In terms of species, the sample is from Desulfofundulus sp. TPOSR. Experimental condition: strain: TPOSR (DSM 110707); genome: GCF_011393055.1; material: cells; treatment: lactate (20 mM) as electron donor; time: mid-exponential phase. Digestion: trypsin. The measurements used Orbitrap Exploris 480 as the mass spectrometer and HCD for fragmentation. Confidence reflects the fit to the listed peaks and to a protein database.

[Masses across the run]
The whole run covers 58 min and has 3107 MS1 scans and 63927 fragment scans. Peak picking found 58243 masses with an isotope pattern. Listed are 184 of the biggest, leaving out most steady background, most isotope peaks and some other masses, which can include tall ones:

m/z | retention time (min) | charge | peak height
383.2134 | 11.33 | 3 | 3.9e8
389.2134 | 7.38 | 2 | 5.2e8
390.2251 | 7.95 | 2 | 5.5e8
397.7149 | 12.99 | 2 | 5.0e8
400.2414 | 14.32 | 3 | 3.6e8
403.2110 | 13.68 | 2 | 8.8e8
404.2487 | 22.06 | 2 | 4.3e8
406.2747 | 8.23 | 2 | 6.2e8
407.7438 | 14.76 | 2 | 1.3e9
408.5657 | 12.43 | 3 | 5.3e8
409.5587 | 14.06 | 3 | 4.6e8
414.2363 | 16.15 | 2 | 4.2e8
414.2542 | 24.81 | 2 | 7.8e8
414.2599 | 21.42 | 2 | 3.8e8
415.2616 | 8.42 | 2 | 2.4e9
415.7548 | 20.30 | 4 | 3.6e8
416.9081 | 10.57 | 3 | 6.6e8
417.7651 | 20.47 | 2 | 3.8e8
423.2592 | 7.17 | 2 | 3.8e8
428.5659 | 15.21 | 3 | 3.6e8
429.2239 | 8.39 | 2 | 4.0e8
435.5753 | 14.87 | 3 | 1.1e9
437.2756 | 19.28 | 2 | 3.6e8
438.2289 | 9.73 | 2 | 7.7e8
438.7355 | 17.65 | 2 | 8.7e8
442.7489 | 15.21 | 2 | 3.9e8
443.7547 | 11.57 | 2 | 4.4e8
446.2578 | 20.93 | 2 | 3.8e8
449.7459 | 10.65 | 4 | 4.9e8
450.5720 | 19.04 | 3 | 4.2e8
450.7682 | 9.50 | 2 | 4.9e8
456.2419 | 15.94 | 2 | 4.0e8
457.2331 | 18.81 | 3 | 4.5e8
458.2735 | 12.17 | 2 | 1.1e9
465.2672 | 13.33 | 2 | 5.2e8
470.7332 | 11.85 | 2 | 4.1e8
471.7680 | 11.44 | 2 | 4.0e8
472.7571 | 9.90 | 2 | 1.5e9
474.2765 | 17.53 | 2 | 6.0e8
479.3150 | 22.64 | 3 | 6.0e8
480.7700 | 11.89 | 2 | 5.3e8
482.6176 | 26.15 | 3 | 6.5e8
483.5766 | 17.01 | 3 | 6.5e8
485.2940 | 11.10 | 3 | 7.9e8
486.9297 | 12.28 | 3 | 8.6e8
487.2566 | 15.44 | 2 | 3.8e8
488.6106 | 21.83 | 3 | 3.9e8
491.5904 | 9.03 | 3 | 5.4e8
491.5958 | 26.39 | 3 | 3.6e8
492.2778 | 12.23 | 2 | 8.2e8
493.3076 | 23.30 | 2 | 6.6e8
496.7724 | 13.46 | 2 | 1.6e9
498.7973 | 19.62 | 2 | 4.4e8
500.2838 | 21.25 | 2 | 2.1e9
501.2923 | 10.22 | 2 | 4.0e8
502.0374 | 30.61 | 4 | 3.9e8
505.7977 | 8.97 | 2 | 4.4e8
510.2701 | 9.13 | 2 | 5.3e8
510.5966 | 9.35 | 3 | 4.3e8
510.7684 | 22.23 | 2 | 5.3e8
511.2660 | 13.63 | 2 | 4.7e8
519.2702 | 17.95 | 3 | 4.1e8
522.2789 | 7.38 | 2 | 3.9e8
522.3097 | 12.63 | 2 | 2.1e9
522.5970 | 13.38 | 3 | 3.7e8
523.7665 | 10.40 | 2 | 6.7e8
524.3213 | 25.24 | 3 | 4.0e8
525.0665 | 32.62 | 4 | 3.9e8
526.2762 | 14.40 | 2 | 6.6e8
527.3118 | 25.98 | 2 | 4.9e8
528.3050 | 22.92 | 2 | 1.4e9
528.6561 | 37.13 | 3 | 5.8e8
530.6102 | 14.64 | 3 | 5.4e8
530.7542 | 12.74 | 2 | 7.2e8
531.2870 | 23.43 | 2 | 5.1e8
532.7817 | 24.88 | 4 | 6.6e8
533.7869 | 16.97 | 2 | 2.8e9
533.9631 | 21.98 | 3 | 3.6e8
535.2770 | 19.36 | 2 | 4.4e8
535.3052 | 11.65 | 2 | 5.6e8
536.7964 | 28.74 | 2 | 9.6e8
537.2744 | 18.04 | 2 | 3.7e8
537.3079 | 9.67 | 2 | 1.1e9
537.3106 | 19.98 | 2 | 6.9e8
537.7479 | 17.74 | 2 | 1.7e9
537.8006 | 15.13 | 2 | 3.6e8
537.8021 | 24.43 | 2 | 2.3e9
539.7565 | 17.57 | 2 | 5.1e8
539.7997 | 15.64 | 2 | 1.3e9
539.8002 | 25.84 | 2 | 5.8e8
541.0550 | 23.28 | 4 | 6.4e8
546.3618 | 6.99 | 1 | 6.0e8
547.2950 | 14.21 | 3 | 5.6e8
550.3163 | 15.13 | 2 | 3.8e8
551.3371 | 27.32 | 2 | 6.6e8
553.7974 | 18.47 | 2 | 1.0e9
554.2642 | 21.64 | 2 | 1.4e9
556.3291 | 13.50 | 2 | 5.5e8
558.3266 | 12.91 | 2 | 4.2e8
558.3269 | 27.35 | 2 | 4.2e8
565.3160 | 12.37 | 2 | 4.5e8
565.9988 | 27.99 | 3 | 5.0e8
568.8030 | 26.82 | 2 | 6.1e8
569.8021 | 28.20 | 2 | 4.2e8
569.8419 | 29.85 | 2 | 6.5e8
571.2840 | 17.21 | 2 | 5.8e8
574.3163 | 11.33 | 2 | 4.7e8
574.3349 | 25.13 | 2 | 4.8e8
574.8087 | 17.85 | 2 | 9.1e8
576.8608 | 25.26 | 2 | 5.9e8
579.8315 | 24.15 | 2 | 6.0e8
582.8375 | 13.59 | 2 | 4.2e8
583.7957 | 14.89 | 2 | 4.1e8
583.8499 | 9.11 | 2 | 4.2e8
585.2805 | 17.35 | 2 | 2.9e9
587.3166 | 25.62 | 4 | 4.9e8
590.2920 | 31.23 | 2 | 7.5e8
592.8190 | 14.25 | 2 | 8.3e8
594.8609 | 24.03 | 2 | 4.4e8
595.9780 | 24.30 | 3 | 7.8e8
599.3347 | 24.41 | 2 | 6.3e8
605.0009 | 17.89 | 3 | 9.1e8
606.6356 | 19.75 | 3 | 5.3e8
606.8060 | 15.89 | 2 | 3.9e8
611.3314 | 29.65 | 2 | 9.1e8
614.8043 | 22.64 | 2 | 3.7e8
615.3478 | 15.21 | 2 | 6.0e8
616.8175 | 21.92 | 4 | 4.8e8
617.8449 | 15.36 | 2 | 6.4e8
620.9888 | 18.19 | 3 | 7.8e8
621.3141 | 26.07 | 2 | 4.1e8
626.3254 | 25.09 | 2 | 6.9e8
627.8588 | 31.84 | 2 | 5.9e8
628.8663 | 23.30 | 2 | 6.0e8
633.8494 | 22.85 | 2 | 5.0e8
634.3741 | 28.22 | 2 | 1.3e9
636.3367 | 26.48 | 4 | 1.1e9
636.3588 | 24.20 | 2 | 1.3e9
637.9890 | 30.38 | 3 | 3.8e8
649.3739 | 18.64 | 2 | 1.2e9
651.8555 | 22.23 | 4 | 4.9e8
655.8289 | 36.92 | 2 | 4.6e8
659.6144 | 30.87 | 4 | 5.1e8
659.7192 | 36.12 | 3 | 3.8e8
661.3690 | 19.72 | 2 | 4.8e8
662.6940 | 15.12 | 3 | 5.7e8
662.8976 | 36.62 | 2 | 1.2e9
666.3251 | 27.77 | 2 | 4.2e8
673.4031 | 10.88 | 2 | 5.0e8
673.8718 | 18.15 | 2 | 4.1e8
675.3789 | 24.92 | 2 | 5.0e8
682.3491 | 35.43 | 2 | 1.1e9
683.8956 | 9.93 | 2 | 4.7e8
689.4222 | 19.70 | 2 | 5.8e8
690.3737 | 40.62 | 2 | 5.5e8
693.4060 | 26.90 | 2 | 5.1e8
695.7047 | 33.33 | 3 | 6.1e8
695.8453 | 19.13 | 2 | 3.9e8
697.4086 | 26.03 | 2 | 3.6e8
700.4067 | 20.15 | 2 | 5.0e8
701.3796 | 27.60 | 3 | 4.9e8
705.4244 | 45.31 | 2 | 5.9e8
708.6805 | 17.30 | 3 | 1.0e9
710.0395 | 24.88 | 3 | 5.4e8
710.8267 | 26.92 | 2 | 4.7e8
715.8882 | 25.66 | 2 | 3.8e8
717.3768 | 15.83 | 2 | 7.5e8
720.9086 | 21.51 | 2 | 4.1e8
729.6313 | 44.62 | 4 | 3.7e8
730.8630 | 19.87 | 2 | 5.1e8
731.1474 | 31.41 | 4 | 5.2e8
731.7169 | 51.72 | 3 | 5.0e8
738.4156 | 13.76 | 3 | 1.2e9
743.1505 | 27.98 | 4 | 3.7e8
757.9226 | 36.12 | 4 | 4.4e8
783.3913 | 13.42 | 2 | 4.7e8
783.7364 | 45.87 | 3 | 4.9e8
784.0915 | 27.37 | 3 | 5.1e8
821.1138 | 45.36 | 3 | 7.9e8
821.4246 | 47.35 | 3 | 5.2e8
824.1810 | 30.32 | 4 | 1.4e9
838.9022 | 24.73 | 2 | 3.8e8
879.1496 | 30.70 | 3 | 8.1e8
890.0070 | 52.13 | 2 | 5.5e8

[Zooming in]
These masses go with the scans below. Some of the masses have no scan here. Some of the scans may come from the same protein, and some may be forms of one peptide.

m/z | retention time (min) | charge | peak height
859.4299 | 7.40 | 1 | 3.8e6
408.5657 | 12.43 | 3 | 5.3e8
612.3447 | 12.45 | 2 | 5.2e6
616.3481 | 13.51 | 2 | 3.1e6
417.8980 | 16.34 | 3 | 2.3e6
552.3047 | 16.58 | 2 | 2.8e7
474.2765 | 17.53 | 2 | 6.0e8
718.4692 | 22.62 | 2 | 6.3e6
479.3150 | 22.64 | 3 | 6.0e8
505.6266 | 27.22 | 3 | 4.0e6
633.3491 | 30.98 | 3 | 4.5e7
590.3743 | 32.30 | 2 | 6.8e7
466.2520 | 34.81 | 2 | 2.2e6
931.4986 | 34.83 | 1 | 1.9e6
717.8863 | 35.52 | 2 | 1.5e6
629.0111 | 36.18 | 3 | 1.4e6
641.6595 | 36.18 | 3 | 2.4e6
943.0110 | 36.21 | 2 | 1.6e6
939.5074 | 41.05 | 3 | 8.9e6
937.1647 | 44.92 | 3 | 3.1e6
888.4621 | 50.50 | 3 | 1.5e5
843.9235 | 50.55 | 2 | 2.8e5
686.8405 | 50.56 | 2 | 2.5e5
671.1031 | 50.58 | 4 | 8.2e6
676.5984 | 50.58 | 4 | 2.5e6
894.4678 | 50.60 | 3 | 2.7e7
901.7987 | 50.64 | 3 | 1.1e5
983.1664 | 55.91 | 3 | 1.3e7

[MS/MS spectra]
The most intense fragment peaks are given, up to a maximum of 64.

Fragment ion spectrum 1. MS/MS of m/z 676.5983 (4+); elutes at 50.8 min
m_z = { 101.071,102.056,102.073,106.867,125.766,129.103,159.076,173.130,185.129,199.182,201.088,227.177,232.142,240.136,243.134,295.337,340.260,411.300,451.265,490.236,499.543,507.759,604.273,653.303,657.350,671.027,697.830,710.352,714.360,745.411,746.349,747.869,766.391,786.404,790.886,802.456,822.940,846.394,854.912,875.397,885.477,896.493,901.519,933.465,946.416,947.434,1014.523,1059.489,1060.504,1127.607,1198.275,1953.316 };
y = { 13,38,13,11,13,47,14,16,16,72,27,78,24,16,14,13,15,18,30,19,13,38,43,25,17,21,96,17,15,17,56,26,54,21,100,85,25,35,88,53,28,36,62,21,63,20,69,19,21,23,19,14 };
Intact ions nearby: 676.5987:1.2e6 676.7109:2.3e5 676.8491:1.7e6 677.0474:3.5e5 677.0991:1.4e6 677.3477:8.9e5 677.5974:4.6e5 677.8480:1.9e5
Interpreted peaks: y2 +GR = 232.142, y4 +EE = 490.236, y5 +N = 604.273, y7 +AA = 746.349, y8 +E = 875.397, y9 +A = 946.416, y13^2 = 697.830, y15^2 +SV = 790.886, y16^2 +Q = 854.912, b2 +IL = 227.177, b3 +L = 340.260, b4 +A = 411.300, b10 = 896.493, y12-H2O^2 = 653.303, y16-NH3^2 = 846.394, a2 = 199.182, int(LA) = 185.129, int(AE) = 201.088, Imm-Q = 101.071, Imm-E = 102.056
Top hit: ILLAGEGGQGVQSVAEILAEAANEEGR with a sodium ion in place of a proton (+21.982 Da); the site is not settled [uncertain]; alternatively ILLAGEGGQGVQSVAEIIAEAANEEGR plus a sodium ion in place of a proton (+21.982 Da), site not determined [uncertain]
The I/L forms fit the peaks equally well.

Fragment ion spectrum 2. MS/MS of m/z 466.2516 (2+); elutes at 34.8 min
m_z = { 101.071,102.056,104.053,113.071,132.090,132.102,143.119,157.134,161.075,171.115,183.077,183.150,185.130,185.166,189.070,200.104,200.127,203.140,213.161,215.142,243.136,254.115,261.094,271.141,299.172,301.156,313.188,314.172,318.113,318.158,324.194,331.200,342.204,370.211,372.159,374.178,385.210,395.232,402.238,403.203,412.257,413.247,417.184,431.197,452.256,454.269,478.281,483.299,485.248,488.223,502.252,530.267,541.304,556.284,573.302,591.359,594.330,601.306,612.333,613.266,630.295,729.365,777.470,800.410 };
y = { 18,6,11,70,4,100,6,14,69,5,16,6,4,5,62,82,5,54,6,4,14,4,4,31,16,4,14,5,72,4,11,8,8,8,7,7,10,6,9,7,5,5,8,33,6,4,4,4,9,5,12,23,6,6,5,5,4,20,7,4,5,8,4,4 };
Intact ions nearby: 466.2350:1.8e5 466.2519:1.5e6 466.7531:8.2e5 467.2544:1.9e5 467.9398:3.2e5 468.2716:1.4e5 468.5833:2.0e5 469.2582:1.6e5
Interpreted peaks: y1 +I = 132.102, y2 +A = 203.140, y3 +Q = 331.200, y4 +A = 402.238, b2 +GM = 189.070, b3 +E = 318.113, b4 +L = 431.197, b5 +V = 530.267, b6 +A = 601.306, b7 +Q = 729.365, y2-H2O = 185.130, y3-H2O = 313.188, y3-NH3 = 314.172, y4-NH3 = 385.210, a2 = 161.075, a4 = 403.203, int(VA-CO) = 143.119, int(VA) = 171.115, int(LV-CO) = 185.166, int(AQ) = 200.104, int(LV) = 213.161, int(EL-CO) = 215.142, int(EL) = 243.136, int(AQA) = 271.141, int(VAQ) = 299.172, int(ELV-H2O) = 324.194, int(ELV) = 342.204, int(VAQA) = 370.211, int(MEL) = 374.178, int(LVAQ) = 412.257, Imm-Q = 101.071, Imm-E = 102.056, Imm-M = 104.053
Top hit: GMELVAQAI [secure]

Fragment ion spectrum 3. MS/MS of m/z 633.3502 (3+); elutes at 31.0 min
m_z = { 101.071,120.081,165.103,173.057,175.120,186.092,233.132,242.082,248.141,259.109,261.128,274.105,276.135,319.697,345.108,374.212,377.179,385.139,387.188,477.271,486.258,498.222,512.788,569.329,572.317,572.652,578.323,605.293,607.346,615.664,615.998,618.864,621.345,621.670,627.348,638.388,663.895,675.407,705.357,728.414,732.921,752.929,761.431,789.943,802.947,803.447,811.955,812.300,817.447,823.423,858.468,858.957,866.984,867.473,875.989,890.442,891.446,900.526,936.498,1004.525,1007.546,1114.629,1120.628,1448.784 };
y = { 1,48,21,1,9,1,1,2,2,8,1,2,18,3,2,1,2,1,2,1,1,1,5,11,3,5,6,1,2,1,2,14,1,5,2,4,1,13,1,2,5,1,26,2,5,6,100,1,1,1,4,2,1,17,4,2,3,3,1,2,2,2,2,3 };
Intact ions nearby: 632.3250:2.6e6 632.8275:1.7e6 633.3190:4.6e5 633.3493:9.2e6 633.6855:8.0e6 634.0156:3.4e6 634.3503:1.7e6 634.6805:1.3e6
Interpreted peaks: y1 +R = 175.120, y5 = 638.388, y5^2 = 319.697, y8^2 +LSD = 477.271, y9^2 +A = 512.788, y10^2 +I = 569.329, y11^2 +V = 618.864, y12^2 +I = 675.407, y13^2 +D = 732.921, y14^2 +G = 761.431, y15^2 +T = 811.955, y16^2 +Q = 875.989, b2 +FQ = 276.135, y4-NH3^2 = 233.132, y7-NH3 = 823.423, y8-NH3 = 936.498, y9-NH3 = 1007.546, y10-NH3 = 1120.628, y15-H2O^2 = 802.947, y15-NH3^2 = 803.447, y16-H2O^2 = 866.984, y16-NH3^2 = 867.473, b2-NH3 = 259.109, a2 = 248.141, p-H2O^3 = 627.348, int(GD) = 173.057, int(TGD) = 274.105, int(TGDI) = 387.188, Imm-Q = 101.071, Imm-F = 120.081
Top hit: FQTGDIVIALSDRAVHR [secure]

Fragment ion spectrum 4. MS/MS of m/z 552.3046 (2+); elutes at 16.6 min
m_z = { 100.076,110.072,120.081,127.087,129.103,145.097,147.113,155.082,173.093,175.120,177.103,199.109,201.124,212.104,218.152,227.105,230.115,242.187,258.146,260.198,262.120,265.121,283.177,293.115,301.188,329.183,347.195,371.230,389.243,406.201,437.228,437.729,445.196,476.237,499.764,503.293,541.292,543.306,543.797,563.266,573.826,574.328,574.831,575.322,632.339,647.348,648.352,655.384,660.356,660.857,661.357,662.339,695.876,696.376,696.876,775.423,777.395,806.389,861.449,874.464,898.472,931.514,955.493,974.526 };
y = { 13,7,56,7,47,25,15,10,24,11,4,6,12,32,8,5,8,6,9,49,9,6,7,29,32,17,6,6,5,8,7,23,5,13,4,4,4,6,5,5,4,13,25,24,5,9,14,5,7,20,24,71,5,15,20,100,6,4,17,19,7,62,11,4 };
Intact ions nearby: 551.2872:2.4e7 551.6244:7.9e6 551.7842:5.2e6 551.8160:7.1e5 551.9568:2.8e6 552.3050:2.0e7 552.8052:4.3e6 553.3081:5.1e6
Interpreted peaks: y1 +K = 147.113, y2 +A = 218.152, y3 +E = 347.195, y4 +E = 476.237, y6 +SV = 662.339, y7 +I = 775.423, y9 +GV = 931.514, b2 +AT = 173.093, b3 +G = 230.115, b4 +V = 329.183, y1-H2O = 129.103, y2-NH3 = 201.124, b2-H2O = 155.082, b3-H2O = 212.104, a2 = 145.097, a4 = 301.188, int(TGV) = 258.146, int(TGVI) = 371.230, int(SVEE) = 445.196
Top hit: ATGVISVEEAK [secure]

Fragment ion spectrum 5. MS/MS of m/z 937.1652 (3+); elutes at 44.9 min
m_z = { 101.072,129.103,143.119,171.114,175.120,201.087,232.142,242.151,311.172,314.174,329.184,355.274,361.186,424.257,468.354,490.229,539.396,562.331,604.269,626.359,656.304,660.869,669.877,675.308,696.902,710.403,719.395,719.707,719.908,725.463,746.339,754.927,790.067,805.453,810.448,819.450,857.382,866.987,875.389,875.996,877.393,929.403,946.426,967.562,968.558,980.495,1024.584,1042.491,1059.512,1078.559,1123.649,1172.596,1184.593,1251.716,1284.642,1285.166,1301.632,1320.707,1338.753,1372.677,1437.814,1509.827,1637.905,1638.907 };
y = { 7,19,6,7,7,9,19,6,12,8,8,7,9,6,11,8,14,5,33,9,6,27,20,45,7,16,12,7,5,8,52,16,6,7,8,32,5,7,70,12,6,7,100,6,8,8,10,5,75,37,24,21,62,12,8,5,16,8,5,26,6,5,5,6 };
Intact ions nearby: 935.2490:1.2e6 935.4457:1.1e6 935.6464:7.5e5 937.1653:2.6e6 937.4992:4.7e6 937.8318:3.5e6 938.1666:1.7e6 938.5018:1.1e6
Interpreted peaks: y1 +R = 175.120, y2 +G = 232.142, y3 +E = 361.186, y4 +E = 490.229, y5 +N = 604.269, y6 +A = 675.308, y7 +A = 746.339, y8 +E = 875.389, y9 +A = 946.426, y10 +L = 1059.512, y11 +I = 1172.596, y12 +E = 1301.632, y13 +A = 1372.677, y26^2 = 1284.642, b3 +KIL = 355.274, b4 +L = 468.354, b5 +A = 539.396, b7 +GE = 725.463, b10 +GGQ = 967.562, b11 +G = 1024.584, b12 +V = 1123.649, b12^2 = 562.331, b13 +Q = 1251.716, b13^2 = 626.359, b14 +S = 1338.753, b14^2 = 669.877, b15 +V = 1437.814, b16^2 +A = 754.927, b17 +E = 1637.905, b17^2 = 819.450, b18^2 +I = 875.996, y8-H2O = 857.382, y9-NH3 = 929.403, y10-NH3 = 1042.491, b14-H2O^2 = 660.869, b15-H2O^2 = 710.403, b17-H2O^2 = 810.448, b18-H2O^2 = 866.987, int(VA-CO) = 143.119, int(VA) = 171.114, int(AE) = 201.087, int(LAG) = 242.151, int(AEI) = 314.174, Imm-Q = 101.072, b10 isotope = 968.558, b17 isotope = 1638.907
Top hit: KILLAGEGGQGVQSVAEILAEAANEEGR [uncertain]; alternatively KILLAGEGGQGVQSVAEIIAEAANEEGR [uncertain]
The I/L forms fit the peaks equally well.

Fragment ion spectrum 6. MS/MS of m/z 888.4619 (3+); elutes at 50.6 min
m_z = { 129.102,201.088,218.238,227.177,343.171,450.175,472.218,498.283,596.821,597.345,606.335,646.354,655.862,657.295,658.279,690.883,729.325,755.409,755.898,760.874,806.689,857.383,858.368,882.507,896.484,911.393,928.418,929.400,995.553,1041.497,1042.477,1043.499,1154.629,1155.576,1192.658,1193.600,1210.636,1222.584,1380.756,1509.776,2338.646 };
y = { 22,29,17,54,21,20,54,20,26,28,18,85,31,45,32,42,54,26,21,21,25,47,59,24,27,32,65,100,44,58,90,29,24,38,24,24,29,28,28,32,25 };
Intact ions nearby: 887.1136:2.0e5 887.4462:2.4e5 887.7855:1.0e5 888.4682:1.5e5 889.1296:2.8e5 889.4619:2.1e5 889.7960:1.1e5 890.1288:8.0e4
Interpreted peaks: y3 +E[Dehydrated]GR = 343.171, y4 +E = 472.218, y6 +AN = 657.295, y8 +EA = 857.383, y9 +A = 928.418, y10 +L = 1041.497, b2 +IL = 227.177, b10 = 896.484, b11 +V = 995.553, b13 +QS = 1210.636, b15 +VA = 1380.756, b16 +E = 1509.776, y9-NH3 = 911.393, b13-NH3 = 1193.600
Top hit: ILLAGEGGQGVQSVAEILAEAANEE[Dehydrated]GR [outside chance]; alternatively ILLAGEGGQGVQSVAEIIAEAANEE[Dehydrated]GR [outside chance]
The I/L forms fit the peaks equally well.

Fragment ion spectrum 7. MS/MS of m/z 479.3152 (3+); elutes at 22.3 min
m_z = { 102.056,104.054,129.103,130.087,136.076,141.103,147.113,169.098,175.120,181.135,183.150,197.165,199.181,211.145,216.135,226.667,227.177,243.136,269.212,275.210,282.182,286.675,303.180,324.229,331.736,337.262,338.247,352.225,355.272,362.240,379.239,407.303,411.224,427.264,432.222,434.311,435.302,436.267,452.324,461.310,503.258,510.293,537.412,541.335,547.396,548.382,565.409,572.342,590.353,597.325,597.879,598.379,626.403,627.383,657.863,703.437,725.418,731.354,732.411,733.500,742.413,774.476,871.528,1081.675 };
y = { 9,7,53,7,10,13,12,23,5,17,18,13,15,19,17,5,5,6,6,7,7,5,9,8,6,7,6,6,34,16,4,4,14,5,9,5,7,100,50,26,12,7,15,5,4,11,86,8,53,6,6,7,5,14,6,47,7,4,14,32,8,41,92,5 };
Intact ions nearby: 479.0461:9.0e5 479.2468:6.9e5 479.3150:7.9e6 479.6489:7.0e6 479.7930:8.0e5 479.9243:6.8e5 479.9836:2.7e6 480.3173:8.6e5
Interpreted peaks: y1 +K = 147.113, y2 +K = 275.210, y3 +S = 362.240, y4 +V = 461.310, y5 +E = 590.353, y6 +I = 703.437, y6^2 = 352.225, y7 +A = 774.476, y8 +P = 871.528, y8^2 = 436.267, y10 +PI = 1081.675, y10^2 = 541.335, y11^2 +L = 597.879, b3 +KIL = 355.272, b4 +P = 452.324, b4^2 = 226.667, b5 +I = 565.409, b6^2 +P = 331.736, b7 +A = 733.500, y1-H2O = 129.103, y1-NH3 = 130.087, y5-H2O = 572.342, y5-H2O^2 = 286.675, y8-H2O^2 = 427.264, b3-H2O = 337.262, b3-NH3 = 338.247, b4-H2O = 434.311, b4-NH3 = 435.302, b5-H2O = 547.396, b5-NH3 = 548.382, a5 = 537.412, int(PA-CO) = 141.103, int(PA) = 169.098, int(LP-CO) = 183.150, int(IL-CO) = 199.181, int(LP) = 211.145, int(SK) = 216.135, int(IL) = 227.177, int(IE) = 243.136, int(IPA) = 282.182, int(ILP) = 324.229, int(PAIE) = 411.224, int(PAIEV) = 510.293, int(PAIEVS) = 597.325, Imm-E = 102.056, y11^2 isotope = 598.379
Top hit: KILPIPAIEVSKK [secure]

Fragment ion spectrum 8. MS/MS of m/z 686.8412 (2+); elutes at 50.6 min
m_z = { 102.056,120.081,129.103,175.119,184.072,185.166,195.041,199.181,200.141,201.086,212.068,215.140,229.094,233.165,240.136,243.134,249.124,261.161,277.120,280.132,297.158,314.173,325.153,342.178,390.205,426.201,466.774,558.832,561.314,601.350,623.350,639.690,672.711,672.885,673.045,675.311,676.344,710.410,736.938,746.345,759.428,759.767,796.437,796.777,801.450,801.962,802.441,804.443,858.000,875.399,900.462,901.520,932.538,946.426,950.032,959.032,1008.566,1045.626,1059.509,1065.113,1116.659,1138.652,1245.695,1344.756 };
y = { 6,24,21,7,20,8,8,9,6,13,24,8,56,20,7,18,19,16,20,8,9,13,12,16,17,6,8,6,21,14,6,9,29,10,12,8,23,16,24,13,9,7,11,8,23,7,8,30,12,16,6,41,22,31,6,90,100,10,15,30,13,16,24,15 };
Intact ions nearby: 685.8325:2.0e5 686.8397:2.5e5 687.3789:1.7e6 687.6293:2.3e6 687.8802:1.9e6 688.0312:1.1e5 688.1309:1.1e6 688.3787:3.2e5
Interpreted peaks: y1 +R = 175.119, y6 = 675.311, y7 +A = 746.345, y8 +E = 875.399, y9 +A = 946.426, y10 +L = 1059.509, b2 +AE = 201.086, b3 +I = 314.173, Imm-E = 102.056
Top hit: AEILAEAANEEGR [uncertain]; alternatively AEIIAEAANEEGR [uncertain]
The I/L forms fit the peaks equally well.

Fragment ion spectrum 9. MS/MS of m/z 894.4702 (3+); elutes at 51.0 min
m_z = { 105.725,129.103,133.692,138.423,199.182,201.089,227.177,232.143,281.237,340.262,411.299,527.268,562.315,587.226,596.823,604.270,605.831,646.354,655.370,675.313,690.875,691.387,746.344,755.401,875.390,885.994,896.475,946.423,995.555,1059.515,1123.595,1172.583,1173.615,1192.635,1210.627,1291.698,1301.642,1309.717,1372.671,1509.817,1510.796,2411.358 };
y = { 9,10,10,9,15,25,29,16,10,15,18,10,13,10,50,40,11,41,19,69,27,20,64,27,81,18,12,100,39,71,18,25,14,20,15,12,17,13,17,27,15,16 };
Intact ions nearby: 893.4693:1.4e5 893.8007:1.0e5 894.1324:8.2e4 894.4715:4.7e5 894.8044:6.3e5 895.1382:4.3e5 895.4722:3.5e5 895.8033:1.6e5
Interpreted peaks: y2 +GR = 232.143, y5 +NEE = 604.270, y6 +A = 675.313, y7 +A = 746.344, y8 +E = 875.390, y9 +A = 946.423, y10 +I = 1059.515, y11 +I = 1172.583, y12 +E = 1301.642, y13 +A = 1372.671, b2 +IL = 227.177, b3 +L = 340.262, b4 +A = 411.299, b10 = 896.475, b11 +V = 995.555, b12 +Q = 1123.595, b13 +S = 1210.627, b14 +V = 1309.717, b16 +AE = 1509.817, b13-H2O = 1192.635, b14-H2O = 1291.698, a2 = 199.182, int(AE) = 201.089
Top hit: ILLAGEGGQGVQSVAEIIAEAANEEGR [favoured]; alternatively ILLAGEGGQGVQSVAEILAEAANEEGR [outside chance]
The I/L forms fit the peaks equally well.

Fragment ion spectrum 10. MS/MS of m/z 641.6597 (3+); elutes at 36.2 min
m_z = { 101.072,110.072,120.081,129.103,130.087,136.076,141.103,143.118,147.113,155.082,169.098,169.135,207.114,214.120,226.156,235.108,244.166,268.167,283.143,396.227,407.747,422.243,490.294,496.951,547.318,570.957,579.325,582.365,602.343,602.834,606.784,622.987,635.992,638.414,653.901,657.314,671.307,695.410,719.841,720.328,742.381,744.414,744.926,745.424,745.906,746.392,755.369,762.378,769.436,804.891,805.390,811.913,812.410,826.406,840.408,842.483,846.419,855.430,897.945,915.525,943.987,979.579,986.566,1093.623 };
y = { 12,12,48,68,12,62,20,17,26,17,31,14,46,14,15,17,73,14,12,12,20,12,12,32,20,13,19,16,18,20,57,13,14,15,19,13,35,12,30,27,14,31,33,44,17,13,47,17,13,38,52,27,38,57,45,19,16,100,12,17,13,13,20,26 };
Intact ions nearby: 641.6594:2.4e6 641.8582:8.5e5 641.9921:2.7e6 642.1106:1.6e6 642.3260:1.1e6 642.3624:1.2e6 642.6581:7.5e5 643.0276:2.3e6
Interpreted peaks: y1 +K = 147.113, y2 +P = 244.166, y6 = 582.365, y14^2 = 755.369, y15^2 +I = 811.913, y16^2 +S = 855.430, b3 +GGV = 214.120, y1-H2O = 129.103, y1-NH3 = 130.087, y2-H2O = 226.156, y16-H2O^2 = 846.419, b4-H2O = 283.143, b5-H2O = 396.227, int(PIG) = 268.167, Imm-Q = 101.072, Imm-Y = 136.076, y15^2 isotope = 812.410
Top hit: GGVSIAYLQIGDEPIGAPK and a calcium ion in place of two protons (+37.947 Da), position not fixed by the fragments [uncertain]

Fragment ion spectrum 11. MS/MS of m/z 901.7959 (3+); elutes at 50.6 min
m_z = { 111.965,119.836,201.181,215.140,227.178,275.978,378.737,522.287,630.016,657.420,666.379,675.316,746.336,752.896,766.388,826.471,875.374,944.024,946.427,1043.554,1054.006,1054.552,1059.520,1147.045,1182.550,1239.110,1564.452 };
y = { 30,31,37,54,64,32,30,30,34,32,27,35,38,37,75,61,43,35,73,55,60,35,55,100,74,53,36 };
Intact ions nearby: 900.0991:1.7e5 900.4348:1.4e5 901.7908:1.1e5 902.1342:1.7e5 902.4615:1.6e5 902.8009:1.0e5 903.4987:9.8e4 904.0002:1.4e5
Interpreted peaks: y6 = 675.316, y7 +A = 746.336, y8 +E = 875.374, y9 +A = 946.427, y10 +L = 1059.520, y21^2 = 1054.006, y23^2 +GE = 1147.045, y24^2 +A = 1182.550, y25^2 +L = 1239.110, b2 +IL = 227.178
Top hit: ILLAGEGGQGVQSVAEILAEAANEEGR with a sodium ion in place of a proton (+21.982 Da) (unlocalised) [outside chance]; alternatively ILLAGEGGQGVQSVAEIIAEAANEEGR with a sodium ion in place of a proton (+21.982 Da) (unlocalised) [outside chance]
The I/L forms fit the peaks equally well.

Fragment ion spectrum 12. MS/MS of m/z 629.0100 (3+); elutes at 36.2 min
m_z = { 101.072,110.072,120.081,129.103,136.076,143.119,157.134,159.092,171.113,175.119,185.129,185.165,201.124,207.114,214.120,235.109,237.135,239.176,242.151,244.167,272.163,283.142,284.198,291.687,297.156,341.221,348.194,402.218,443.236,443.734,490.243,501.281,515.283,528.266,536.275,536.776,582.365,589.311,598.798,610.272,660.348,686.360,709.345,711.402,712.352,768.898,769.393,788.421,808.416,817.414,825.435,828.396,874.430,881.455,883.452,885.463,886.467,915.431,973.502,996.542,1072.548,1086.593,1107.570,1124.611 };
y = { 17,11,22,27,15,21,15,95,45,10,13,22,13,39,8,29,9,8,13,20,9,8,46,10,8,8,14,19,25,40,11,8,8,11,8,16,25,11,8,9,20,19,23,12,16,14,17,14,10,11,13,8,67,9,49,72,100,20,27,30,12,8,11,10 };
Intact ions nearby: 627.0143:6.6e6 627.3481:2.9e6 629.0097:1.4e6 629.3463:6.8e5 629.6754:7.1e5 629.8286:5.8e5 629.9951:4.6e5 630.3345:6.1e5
Interpreted peaks: y2 +PK = 244.167, y6 = 582.365, y6^2 = 291.687, y7 +E = 711.402, y9 +GD = 883.452, y10 +I = 996.542, y11 +Q = 1124.611, b3 +GGV = 214.120, y1-H2O = 129.103, y8-H2O = 808.416, y11-NH3 = 1107.570, b4-H2O = 283.142, Imm-Q = 101.072, Imm-Y = 136.076
Top hit: GGVSIAYLQIGDEPIGAPK [probable]
Another precursor seems to contribute: ALWPQAVWER (2+), giving y1 = 175.119, b2 = 185.129, y3 = 490.243, y4 = 589.311, y5 = 660.348, y7 = 885.463

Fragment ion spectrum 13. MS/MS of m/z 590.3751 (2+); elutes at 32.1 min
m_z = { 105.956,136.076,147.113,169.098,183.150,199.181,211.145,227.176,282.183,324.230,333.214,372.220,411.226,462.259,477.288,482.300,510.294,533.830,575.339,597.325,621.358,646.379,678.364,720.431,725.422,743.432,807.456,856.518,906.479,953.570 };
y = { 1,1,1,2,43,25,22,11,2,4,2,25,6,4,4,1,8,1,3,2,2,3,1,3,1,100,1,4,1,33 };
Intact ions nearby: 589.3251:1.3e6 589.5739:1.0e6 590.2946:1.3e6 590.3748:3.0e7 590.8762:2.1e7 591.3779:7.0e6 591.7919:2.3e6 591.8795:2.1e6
Interpreted peaks: y1 +K = 147.113, y3 +VS = 333.214, y4 +E = 462.259, y5 +I = 575.339, y6 +A = 646.379, y7 +P = 743.432, y7^2 = 372.220, y8 +I = 856.518, y9 +P = 953.570, y9^2 = 477.288, y10^2 +L = 533.830, b2 +IL = 227.176, b3 +P = 324.230, y7-H2O = 725.422, a2 = 199.181, int(PA) = 169.098, int(LP-CO) = 183.150, int(LP) = 211.145, int(IPA) = 282.183, int(PAIE) = 411.226, int(PAIEV) = 510.294, int(PAIEVS) = 597.325, int(PIPAIE) = 621.358
Top hit: ILPIPAIEVSK [secure]

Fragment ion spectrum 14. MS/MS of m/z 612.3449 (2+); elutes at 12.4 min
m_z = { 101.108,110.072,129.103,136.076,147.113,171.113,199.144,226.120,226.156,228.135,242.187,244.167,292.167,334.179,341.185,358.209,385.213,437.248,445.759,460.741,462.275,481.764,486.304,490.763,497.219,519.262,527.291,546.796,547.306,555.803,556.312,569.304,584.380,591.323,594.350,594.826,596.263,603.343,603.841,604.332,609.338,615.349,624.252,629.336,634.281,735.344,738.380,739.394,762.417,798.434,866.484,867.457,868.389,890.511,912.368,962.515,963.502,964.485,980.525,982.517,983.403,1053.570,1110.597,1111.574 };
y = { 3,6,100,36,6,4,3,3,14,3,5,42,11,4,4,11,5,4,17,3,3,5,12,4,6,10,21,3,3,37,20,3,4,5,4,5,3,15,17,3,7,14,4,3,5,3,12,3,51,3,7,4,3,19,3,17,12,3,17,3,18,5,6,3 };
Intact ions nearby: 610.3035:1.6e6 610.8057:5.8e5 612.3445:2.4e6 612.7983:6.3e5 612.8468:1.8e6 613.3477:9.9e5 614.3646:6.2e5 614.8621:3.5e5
Interpreted peaks: y1 +K = 147.113, y2 +P = 244.167, y3 +N = 358.209, y4 +K = 486.304, y5 +E = 615.349, y6 +F = 762.417, y7 +K = 890.511, y7^2 = 445.759, y8 +Y = 1053.570, y8^2 = 527.291, y9 +G = 1110.597, y9^2 = 555.803, b2 +LG = 171.113, b3 +Y = 334.179, b4 +K = 462.275, b5 +F = 609.338, b6 +E = 738.380, b7 +K = 866.484, b8 +N = 980.525, b8^2 = 490.763, y1-H2O = 129.103, y2-H2O = 226.156, y3-NH3 = 341.185, y7-NH3^2 = 437.248, y9-H2O^2 = 546.796, b8-H2O = 962.515, b8-NH3 = 963.502, b8-H2O^2 = 481.764, p-H2O^2 = 603.343, int(YK) = 292.167, int(FEKN) = 519.262, Imm-K = 101.108, Imm-Y = 136.076, p-H2O^2 isotope = 603.841
Top hit: LGYKFEKNPK [secure]

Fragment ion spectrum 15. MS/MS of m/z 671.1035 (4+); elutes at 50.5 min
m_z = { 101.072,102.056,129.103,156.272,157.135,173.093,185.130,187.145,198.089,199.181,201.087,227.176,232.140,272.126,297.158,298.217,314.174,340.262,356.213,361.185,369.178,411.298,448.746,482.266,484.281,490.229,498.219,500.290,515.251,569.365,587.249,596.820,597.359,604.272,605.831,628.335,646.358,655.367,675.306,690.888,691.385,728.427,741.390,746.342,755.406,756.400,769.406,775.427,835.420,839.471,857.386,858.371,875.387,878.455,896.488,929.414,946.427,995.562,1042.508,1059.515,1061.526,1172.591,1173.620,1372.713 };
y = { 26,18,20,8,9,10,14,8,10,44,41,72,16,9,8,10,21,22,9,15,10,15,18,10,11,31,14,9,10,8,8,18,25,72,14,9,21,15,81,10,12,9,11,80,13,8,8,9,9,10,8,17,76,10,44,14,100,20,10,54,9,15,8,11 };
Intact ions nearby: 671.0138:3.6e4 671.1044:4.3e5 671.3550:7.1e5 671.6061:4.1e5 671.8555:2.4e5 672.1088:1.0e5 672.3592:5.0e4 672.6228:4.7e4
Interpreted peaks: y2 +GR = 232.140, y3 +E = 361.185, y4 +E = 490.229, y5 +N = 604.272, y6 +A = 675.306, y7 +A = 746.342, y8 +E = 875.387, y9 +A = 946.427, y10 +I = 1059.515, y11 +I = 1172.591, b2 +IL = 227.176, b3 +L = 340.262, b4 +A = 411.298, b6 +GE = 597.359, b9 +GGQ = 839.471, b10 +G = 896.488, b11 +V = 995.562, y5-NH3 = 587.249, y8-H2O = 857.386, y8-NH3 = 858.371, y9-NH3 = 929.414, y16-NH3^2 = 835.420, a2 = 199.181, a6 = 569.365, int(LA-CO) = 157.135, int(AE-CO) = 173.093, int(LA) = 185.130, int(AE) = 201.087, int(AEA) = 272.126, int(AEI) = 314.174, Imm-Q = 101.072, Imm-E = 102.056
Top hit: ILLAGEGGQGVQSVAEIIAEAANEEGR [favoured]; alternatively ILLAGEGGQGVQSVAEILAEAANEEGR [outside chance]
The I/L forms fit the peaks equally well.

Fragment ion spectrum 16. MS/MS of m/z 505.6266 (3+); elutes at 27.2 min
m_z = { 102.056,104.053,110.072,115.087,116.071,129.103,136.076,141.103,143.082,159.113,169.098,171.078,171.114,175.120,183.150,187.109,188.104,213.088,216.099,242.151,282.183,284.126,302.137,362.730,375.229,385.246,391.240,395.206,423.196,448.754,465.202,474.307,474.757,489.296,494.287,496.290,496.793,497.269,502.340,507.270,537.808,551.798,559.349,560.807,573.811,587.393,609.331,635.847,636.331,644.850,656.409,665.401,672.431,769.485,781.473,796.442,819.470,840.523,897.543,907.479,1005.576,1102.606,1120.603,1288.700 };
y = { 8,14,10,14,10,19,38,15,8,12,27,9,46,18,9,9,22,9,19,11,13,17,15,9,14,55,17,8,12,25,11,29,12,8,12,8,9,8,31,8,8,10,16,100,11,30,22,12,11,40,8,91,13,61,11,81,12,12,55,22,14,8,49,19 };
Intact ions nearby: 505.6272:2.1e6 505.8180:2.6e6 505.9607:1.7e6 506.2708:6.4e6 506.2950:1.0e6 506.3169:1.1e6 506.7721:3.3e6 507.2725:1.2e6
Interpreted peaks: y1 +R = 175.120, y4 +LTI = 502.340, y5 +G = 559.349, y6 +P = 656.409, y7 +I = 769.485, y7^2 = 385.246, y8 +A = 840.523, y9 +G = 897.543, y12 +EDF = 1288.700, y12^2 = 644.850, y12-H2O^2 = 635.847, y12-NH3^2 = 636.331, int(GAI) = 242.151, Imm-E = 102.056
Top hit: LIEDFGAIPGLTIR [secure]

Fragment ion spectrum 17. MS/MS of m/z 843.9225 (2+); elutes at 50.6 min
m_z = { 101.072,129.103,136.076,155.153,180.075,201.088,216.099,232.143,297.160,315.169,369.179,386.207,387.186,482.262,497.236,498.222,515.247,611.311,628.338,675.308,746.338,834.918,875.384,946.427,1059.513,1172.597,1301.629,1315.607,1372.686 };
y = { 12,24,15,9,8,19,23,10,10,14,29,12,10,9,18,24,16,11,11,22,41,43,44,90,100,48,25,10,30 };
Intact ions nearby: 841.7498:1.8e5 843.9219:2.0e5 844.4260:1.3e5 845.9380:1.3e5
Interpreted peaks: y2 +GR = 232.143, y6 = 675.308, y7 +A = 746.338, y8 +E = 875.384, y9 +A = 946.427, y10 +L = 1059.513, y11 +I = 1172.597, y12 +E = 1301.629, y13 +A = 1372.686, b2 +QS = 216.099, b3 +V = 315.169, b4 +A = 386.207, b5 +E = 515.247, b6 +I = 628.338, b3-H2O = 297.160, b4-NH3 = 369.179, b5-H2O = 497.236, b5-NH3 = 498.222, b6-NH3 = 611.311, a1 = 101.072, p-H2O^2 = 834.918, int(AE) = 201.088
Top hit: QSVAEILAEAANEEGR [uncertain]; alternatively QSVAEIIAEAANEEGR [uncertain]
The I/L forms fit the peaks equally well.

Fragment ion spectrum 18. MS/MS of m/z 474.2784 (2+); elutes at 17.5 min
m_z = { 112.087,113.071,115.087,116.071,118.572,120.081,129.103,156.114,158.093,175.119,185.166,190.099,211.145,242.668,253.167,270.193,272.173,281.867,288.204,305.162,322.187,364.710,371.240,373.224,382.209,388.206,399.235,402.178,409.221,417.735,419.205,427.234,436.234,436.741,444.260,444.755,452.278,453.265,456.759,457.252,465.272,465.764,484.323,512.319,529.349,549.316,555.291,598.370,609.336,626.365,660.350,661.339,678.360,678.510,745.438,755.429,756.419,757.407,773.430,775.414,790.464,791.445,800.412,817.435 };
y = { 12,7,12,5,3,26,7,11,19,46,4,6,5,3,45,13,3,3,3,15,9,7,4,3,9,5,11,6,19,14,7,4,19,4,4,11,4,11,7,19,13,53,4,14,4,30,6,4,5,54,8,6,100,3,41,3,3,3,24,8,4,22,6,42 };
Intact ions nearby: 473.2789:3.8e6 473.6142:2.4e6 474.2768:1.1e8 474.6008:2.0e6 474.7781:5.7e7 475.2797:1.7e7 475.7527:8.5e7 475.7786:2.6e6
Interpreted peaks: y1 +R = 175.119, y2 +F = 322.187, y3 +N = 436.234, y4 +L = 549.316, y5 +E = 678.360, y6^2 +R = 417.735, b2 +LR = 270.193, b3 +E = 399.235, b4 +L = 512.319, b5 +N = 626.365, b6 +F = 773.430, y1-NH3 = 158.093, y2-NH3 = 305.162, y3-NH3 = 419.205, y5-H2O = 660.350, y5-NH3 = 661.339, y6-NH3 = 817.435, y6-NH3^2 = 409.221, b2-NH3 = 253.167, b3-NH3 = 382.209, b5-NH3 = 609.336, b6-H2O = 755.429, b6-NH3 = 756.419, a3 = 371.240, a4 = 484.323, a5 = 598.370, a6 = 745.438, p-H2O^2 = 465.272, p-NH3^2 = 465.764, Imm-R-NH3 = 112.087, Imm-F = 120.081
Top hit: LRELNFR [secure]

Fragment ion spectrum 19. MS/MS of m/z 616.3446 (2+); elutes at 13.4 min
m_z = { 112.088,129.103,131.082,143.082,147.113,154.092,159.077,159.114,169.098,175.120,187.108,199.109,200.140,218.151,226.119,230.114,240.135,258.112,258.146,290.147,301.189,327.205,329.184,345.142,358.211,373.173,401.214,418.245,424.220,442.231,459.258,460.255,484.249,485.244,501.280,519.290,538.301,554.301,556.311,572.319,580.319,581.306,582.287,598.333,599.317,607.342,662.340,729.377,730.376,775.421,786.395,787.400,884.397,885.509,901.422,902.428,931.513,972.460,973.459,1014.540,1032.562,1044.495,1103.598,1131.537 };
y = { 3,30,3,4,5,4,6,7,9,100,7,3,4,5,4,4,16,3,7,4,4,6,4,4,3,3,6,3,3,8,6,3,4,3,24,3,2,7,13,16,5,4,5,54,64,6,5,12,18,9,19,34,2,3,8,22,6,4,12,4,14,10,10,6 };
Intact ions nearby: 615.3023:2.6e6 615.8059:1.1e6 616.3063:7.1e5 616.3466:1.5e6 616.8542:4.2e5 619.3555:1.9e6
Relative to scan 4, this peptide measures about 128.08 Da heavier. Shared peaks include that scan's y1, y2, y6, y7 and y9.
Interpreted peaks: y1 +K = 147.113, y2 +A = 218.151, y6 = 662.340, y7 +I = 775.421, y9 +GV = 931.513, y10 +T = 1032.562, y11 +A = 1103.598, b2 +KA = 200.140, b3 +T = 301.189, b4 +G = 358.211, b9 = 885.509, b10 +E = 1014.540, y1-H2O = 129.103, y3-H2O = 329.184, p-H2O^2 = 607.342
Top hit: KATGVISVEEAK [probable]

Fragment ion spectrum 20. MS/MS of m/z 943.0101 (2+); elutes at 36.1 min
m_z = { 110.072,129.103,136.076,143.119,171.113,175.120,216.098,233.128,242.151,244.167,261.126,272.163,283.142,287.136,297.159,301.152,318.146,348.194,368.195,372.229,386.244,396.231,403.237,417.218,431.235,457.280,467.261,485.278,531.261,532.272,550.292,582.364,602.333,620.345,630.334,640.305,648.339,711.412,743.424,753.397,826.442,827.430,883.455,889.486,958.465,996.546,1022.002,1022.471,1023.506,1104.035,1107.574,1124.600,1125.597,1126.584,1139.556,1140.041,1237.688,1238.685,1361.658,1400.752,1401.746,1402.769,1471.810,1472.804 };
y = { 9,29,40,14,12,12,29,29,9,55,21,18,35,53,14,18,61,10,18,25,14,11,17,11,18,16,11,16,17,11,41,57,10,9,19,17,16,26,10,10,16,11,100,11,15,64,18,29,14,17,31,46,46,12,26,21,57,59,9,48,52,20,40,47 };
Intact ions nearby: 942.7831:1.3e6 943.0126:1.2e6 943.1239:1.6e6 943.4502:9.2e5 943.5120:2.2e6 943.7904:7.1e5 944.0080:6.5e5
The same neutral mass as scan 12, at another charge and at about the same time. Shared peaks include that scan's y2, y6, y7, y9, y10 and y11.
Interpreted peaks: y2 +PK = 244.167, y4 +GA = 372.229, y6 +PI = 582.364, y7 +E = 711.412, y8 +D = 826.442, y9 +G = 883.455, y10 +I = 996.546, y11 +Q = 1124.600, y12 +L = 1237.688, y13 +Y = 1400.752, y14 +A = 1471.810, b4 = 301.152, b6 +IA = 485.278, b7 +Y = 648.339, b9 +LQ = 889.486, y1-H2O = 129.103, y11-NH3 = 1107.574, b4-H2O = 283.142, b5-H2O = 396.231, b6-H2O = 467.261, b7-H2O = 630.334, b8-H2O = 743.424, a6 = 457.280, a7 = 620.345, int(IG-CO) = 143.119, int(IG) = 171.113, int(LQ) = 242.151, int(SIA) = 272.163, int(IAY) = 348.194, Imm-Y = 136.076, y11 isotope = 1125.597, y12 isotope = 1238.685, y13 isotope = 1401.746, y14 isotope = 1472.804
Top hit: GGVSIAYLQIGDEPIGAPK [secure]

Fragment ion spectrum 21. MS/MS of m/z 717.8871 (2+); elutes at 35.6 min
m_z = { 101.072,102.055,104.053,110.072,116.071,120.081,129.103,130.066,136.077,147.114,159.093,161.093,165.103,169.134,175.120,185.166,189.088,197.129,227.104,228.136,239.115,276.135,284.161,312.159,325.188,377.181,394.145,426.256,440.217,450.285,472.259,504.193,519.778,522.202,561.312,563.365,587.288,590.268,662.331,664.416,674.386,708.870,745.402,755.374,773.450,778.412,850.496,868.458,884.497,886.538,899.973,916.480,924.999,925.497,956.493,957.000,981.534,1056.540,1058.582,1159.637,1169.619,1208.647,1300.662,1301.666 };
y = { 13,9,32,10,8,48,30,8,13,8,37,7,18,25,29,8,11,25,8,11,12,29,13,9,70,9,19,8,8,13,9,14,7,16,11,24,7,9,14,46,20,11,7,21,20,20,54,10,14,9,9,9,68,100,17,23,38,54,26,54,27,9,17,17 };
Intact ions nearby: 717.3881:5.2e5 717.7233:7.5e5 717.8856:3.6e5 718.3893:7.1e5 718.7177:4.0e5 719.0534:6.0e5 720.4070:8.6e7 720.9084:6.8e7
Interpreted peaks: y1 +R = 175.120, y6 = 674.386, y7 +V = 773.450, y8 +I = 886.538, y11 +TGD = 1159.637, b2 +FQ = 276.135, b3 +T = 377.181, Imm-Q = 101.072, Imm-F = 120.081
Top hit: FQTGDIVIALSDR [secure]

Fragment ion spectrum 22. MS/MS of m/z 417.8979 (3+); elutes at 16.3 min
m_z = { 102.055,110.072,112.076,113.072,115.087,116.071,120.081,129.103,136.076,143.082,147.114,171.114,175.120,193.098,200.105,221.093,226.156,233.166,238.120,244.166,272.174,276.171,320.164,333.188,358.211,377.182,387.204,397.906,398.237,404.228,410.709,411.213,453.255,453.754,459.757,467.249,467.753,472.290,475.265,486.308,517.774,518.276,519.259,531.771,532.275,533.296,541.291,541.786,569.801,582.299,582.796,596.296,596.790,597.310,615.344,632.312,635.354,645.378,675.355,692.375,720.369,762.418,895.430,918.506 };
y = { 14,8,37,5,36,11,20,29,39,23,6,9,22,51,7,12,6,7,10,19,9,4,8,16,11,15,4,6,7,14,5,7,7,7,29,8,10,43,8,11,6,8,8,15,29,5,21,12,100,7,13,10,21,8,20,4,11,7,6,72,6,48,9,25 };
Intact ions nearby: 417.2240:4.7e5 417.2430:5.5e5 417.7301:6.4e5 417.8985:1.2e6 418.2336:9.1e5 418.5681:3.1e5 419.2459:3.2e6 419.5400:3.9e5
Compared with scan 14, this peptide measures about 28.00 Da heavier. Shared peaks include that scan's b2, y1, y2, y3, y4, y5 and y6. Moved by the same mass, divided by the ion's charge: scan 14's y7 to 918.506, y7^2 to 459.757, y8^2 to 541.291, y9^2 to 569.801.
Interpreted peaks: y1 +K = 147.114, y2 +P = 244.166, y3 +N = 358.211, y4 +K = 486.308, y5 +E = 615.344, y6 +F = 762.418, y7 +K[Formyl] = 918.506, y7^2 = 459.757, y8^2 +Y = 541.291, y9^2 +G = 569.801, b2 +LG = 171.114, y1-H2O = 129.103, y2-H2O = 226.156, int(GYK[Formyl]) = 377.182, int(FEKN) = 519.259, Imm-E = 102.055, Imm-F = 120.081, Imm-Y = 136.076
Top hit: LGYK[Formyl]FEKNPK [probable]

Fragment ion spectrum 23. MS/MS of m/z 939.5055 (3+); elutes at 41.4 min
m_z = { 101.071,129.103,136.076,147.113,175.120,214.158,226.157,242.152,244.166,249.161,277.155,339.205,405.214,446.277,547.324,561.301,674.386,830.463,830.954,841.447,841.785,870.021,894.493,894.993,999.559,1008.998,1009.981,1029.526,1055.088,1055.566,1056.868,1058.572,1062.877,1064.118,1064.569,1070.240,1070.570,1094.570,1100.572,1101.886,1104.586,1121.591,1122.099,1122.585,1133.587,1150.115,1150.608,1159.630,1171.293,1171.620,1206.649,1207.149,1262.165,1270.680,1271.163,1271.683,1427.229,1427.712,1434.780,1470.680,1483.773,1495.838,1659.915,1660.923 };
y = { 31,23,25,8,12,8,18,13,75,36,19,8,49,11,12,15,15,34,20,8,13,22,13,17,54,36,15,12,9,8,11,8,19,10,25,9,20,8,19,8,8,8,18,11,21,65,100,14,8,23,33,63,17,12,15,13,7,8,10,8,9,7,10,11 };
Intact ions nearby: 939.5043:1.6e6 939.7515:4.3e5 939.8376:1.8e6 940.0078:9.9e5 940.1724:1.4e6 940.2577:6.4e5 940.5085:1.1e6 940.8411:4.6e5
Against scan 21, the neutral mass is about 1381.74 Da heavier. The peaks in common include scan 21's y1, y6 and y11.
Interpreted peaks: y1 +R = 175.120, y5 = 561.301, y6 +I = 674.386, y11 = 1159.630, y13 +FQ = 1434.780, y15 +PK = 1659.915, y15^2 = 830.463, y17^2 +GA = 894.493, y19^2 +PI = 999.559, y21^2 +DE = 1121.591, y22^2 +G = 1150.115, y23^2 +I = 1206.649, y24^2 +Q = 1270.680, b2 +YL = 277.155, b3 +Q = 405.214, b9 = 1029.526, y20-H2O^2 = 1055.088, y20-NH3^2 = 1055.566, y24-NH3^2 = 1262.165, a2 = 249.161, int(IGA) = 242.152, int(PIGA) = 339.205, Imm-Q = 101.071, Imm-Y = 136.076, y17^2 isotope = 894.993, y21^2 isotope = 1122.099, y22^2 isotope = 1150.608, y23^2 isotope = 1207.149, y15 isotope = 1660.923
Top hit: YLQIGDEPIGAPKFQTGDIVIALSDR [secure]

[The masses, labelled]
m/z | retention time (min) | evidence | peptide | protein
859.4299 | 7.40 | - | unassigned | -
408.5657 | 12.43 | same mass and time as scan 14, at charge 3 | LGYKFEKNPK | 2-oxoglutarate ferredoxin oxidoreductase subunit gamma (A0A1M6HU81)
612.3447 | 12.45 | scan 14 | LGYKFEKNPK | 2-oxoglutarate ferredoxin oxidoreductase subunit gamma (A0A1M6HU81)
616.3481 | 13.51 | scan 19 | KATGVISVEEAK | 2-oxoglutarate ferredoxin oxidoreductase subunit gamma (A0A1M6HU81)
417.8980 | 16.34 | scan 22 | LGYK[Formyl]FEKNPK | 2-oxoglutarate ferredoxin oxidoreductase subunit gamma (A0A1M6HU81)
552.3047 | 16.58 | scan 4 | ATGVISVEEAK | 2-oxoglutarate ferredoxin oxidoreductase subunit gamma (A0A1M6HU81)
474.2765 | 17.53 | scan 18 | LRELNFR | 2-oxoglutarate ferredoxin oxidoreductase subunit gamma (A0A1M6HU81)
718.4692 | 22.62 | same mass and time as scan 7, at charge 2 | KILPIPAIEVSKK | a variant or close relative of 2-oxoglutarate ferredoxin oxidoreductase subunit gamma (A0A1M6HU81)
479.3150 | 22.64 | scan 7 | KILPIPAIEVSKK | a variant or close relative of 2-oxoglutarate ferredoxin oxidoreductase subunit gamma (A0A1M6HU81)
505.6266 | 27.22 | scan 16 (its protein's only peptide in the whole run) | LIEDFGAIPGLTIR | TatD DNase family protein (A0A1M6JY04) (rests on one peptide)
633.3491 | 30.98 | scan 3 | FQTGDIVIALSDRAVHR | 2-oxoglutarate ferredoxin oxidoreductase subunit gamma (A0A1M6HU81)
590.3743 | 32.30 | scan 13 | ILPIPAIEVSK | a variant or close relative of 2-oxoglutarate ferredoxin oxidoreductase subunit gamma (A0A1M6HU81)
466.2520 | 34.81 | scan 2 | GMELVAQAI | 2-oxoglutarate ferredoxin oxidoreductase subunit gamma (A0A1M6HU81)
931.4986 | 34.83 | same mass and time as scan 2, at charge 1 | GMELVAQAI | 2-oxoglutarate ferredoxin oxidoreductase subunit gamma (A0A1M6HU81)
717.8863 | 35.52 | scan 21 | FQTGDIVIALSDR | 2-oxoglutarate ferredoxin oxidoreductase subunit gamma (A0A1M6HU81)
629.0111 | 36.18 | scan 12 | GGVSIAYLQIGDEPIGAPK | 2-oxoglutarate ferredoxin oxidoreductase subunit gamma (A0A1M6HU81)
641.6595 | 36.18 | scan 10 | GGVSIAYLQIGDEPIGAPK with a calcium ion in place of two protons (+37.947 Da); the site is not settled (only a guess) | 2-oxoglutarate ferredoxin oxidoreductase subunit gamma (A0A1M6HU81), if the peptide is right
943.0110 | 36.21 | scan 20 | GGVSIAYLQIGDEPIGAPK | 2-oxoglutarate ferredoxin oxidoreductase subunit gamma (A0A1M6HU81)
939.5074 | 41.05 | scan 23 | YLQIGDEPIGAPKFQTGDIVIALSDR | 2-oxoglutarate ferredoxin oxidoreductase subunit gamma (A0A1M6HU81)
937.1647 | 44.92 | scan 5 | KILLAGEGGQGVQSVAEILAEAANEEGR (I or L uncertain) | 2-oxoglutarate ferredoxin oxidoreductase subunit gamma (A0A1M6HU81)
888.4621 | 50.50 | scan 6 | ILLAGEGGQGVQSVAEILAEAANEE[Dehydrated]GR (only a guess) | 2-oxoglutarate ferredoxin oxidoreductase subunit gamma (A0A1M6HU81), if the peptide is right
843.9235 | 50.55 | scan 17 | QSVAEILAEAANEEGR (I or L uncertain) | 2-oxoglutarate ferredoxin oxidoreductase subunit gamma (A0A1M6HU81)
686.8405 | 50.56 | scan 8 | AEILAEAANEEGR (I or L uncertain) | 2-oxoglutarate ferredoxin oxidoreductase subunit gamma (A0A1M6HU81)
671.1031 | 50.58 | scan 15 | ILLAGEGGQGVQSVAEIIAEAANEEGR (I or L uncertain) | 2-oxoglutarate ferredoxin oxidoreductase subunit gamma (A0A1M6HU81)
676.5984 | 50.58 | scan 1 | ILLAGEGGQGVQSVAEILAEAANEEGR plus a sodium ion in place of a proton (+21.982 Da), site not determined (I or L uncertain) | 2-oxoglutarate ferredoxin oxidoreductase subunit gamma (A0A1M6HU81)
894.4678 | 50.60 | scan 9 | ILLAGEGGQGVQSVAEIIAEAANEEGR (I or L uncertain) | 2-oxoglutarate ferredoxin oxidoreductase subunit gamma (A0A1M6HU81)
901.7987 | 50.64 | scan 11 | ILLAGEGGQGVQSVAEILAEAANEEGR, carrying a sodium ion in place of a proton (+21.982 Da) at an undetermined site (only a guess) | 2-oxoglutarate ferredoxin oxidoreductase subunit gamma (A0A1M6HU81), if the peptide is right
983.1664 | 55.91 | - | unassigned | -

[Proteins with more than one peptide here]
- Scans 1, 2, 3, 4, 5, 7, 8, 9, 12, 13, 14, 15, 17, 18, 19, 20, 21, 22 and 23: 16 peptides of 2-oxoglutarate ferredoxin oxidoreductase subunit gamma (SAMN02745219_02102, A0A1M6HU81, Desulfofundulus thermosubterraneus) or of its close relatives. Scans 6, 10 and 11 may belong here too.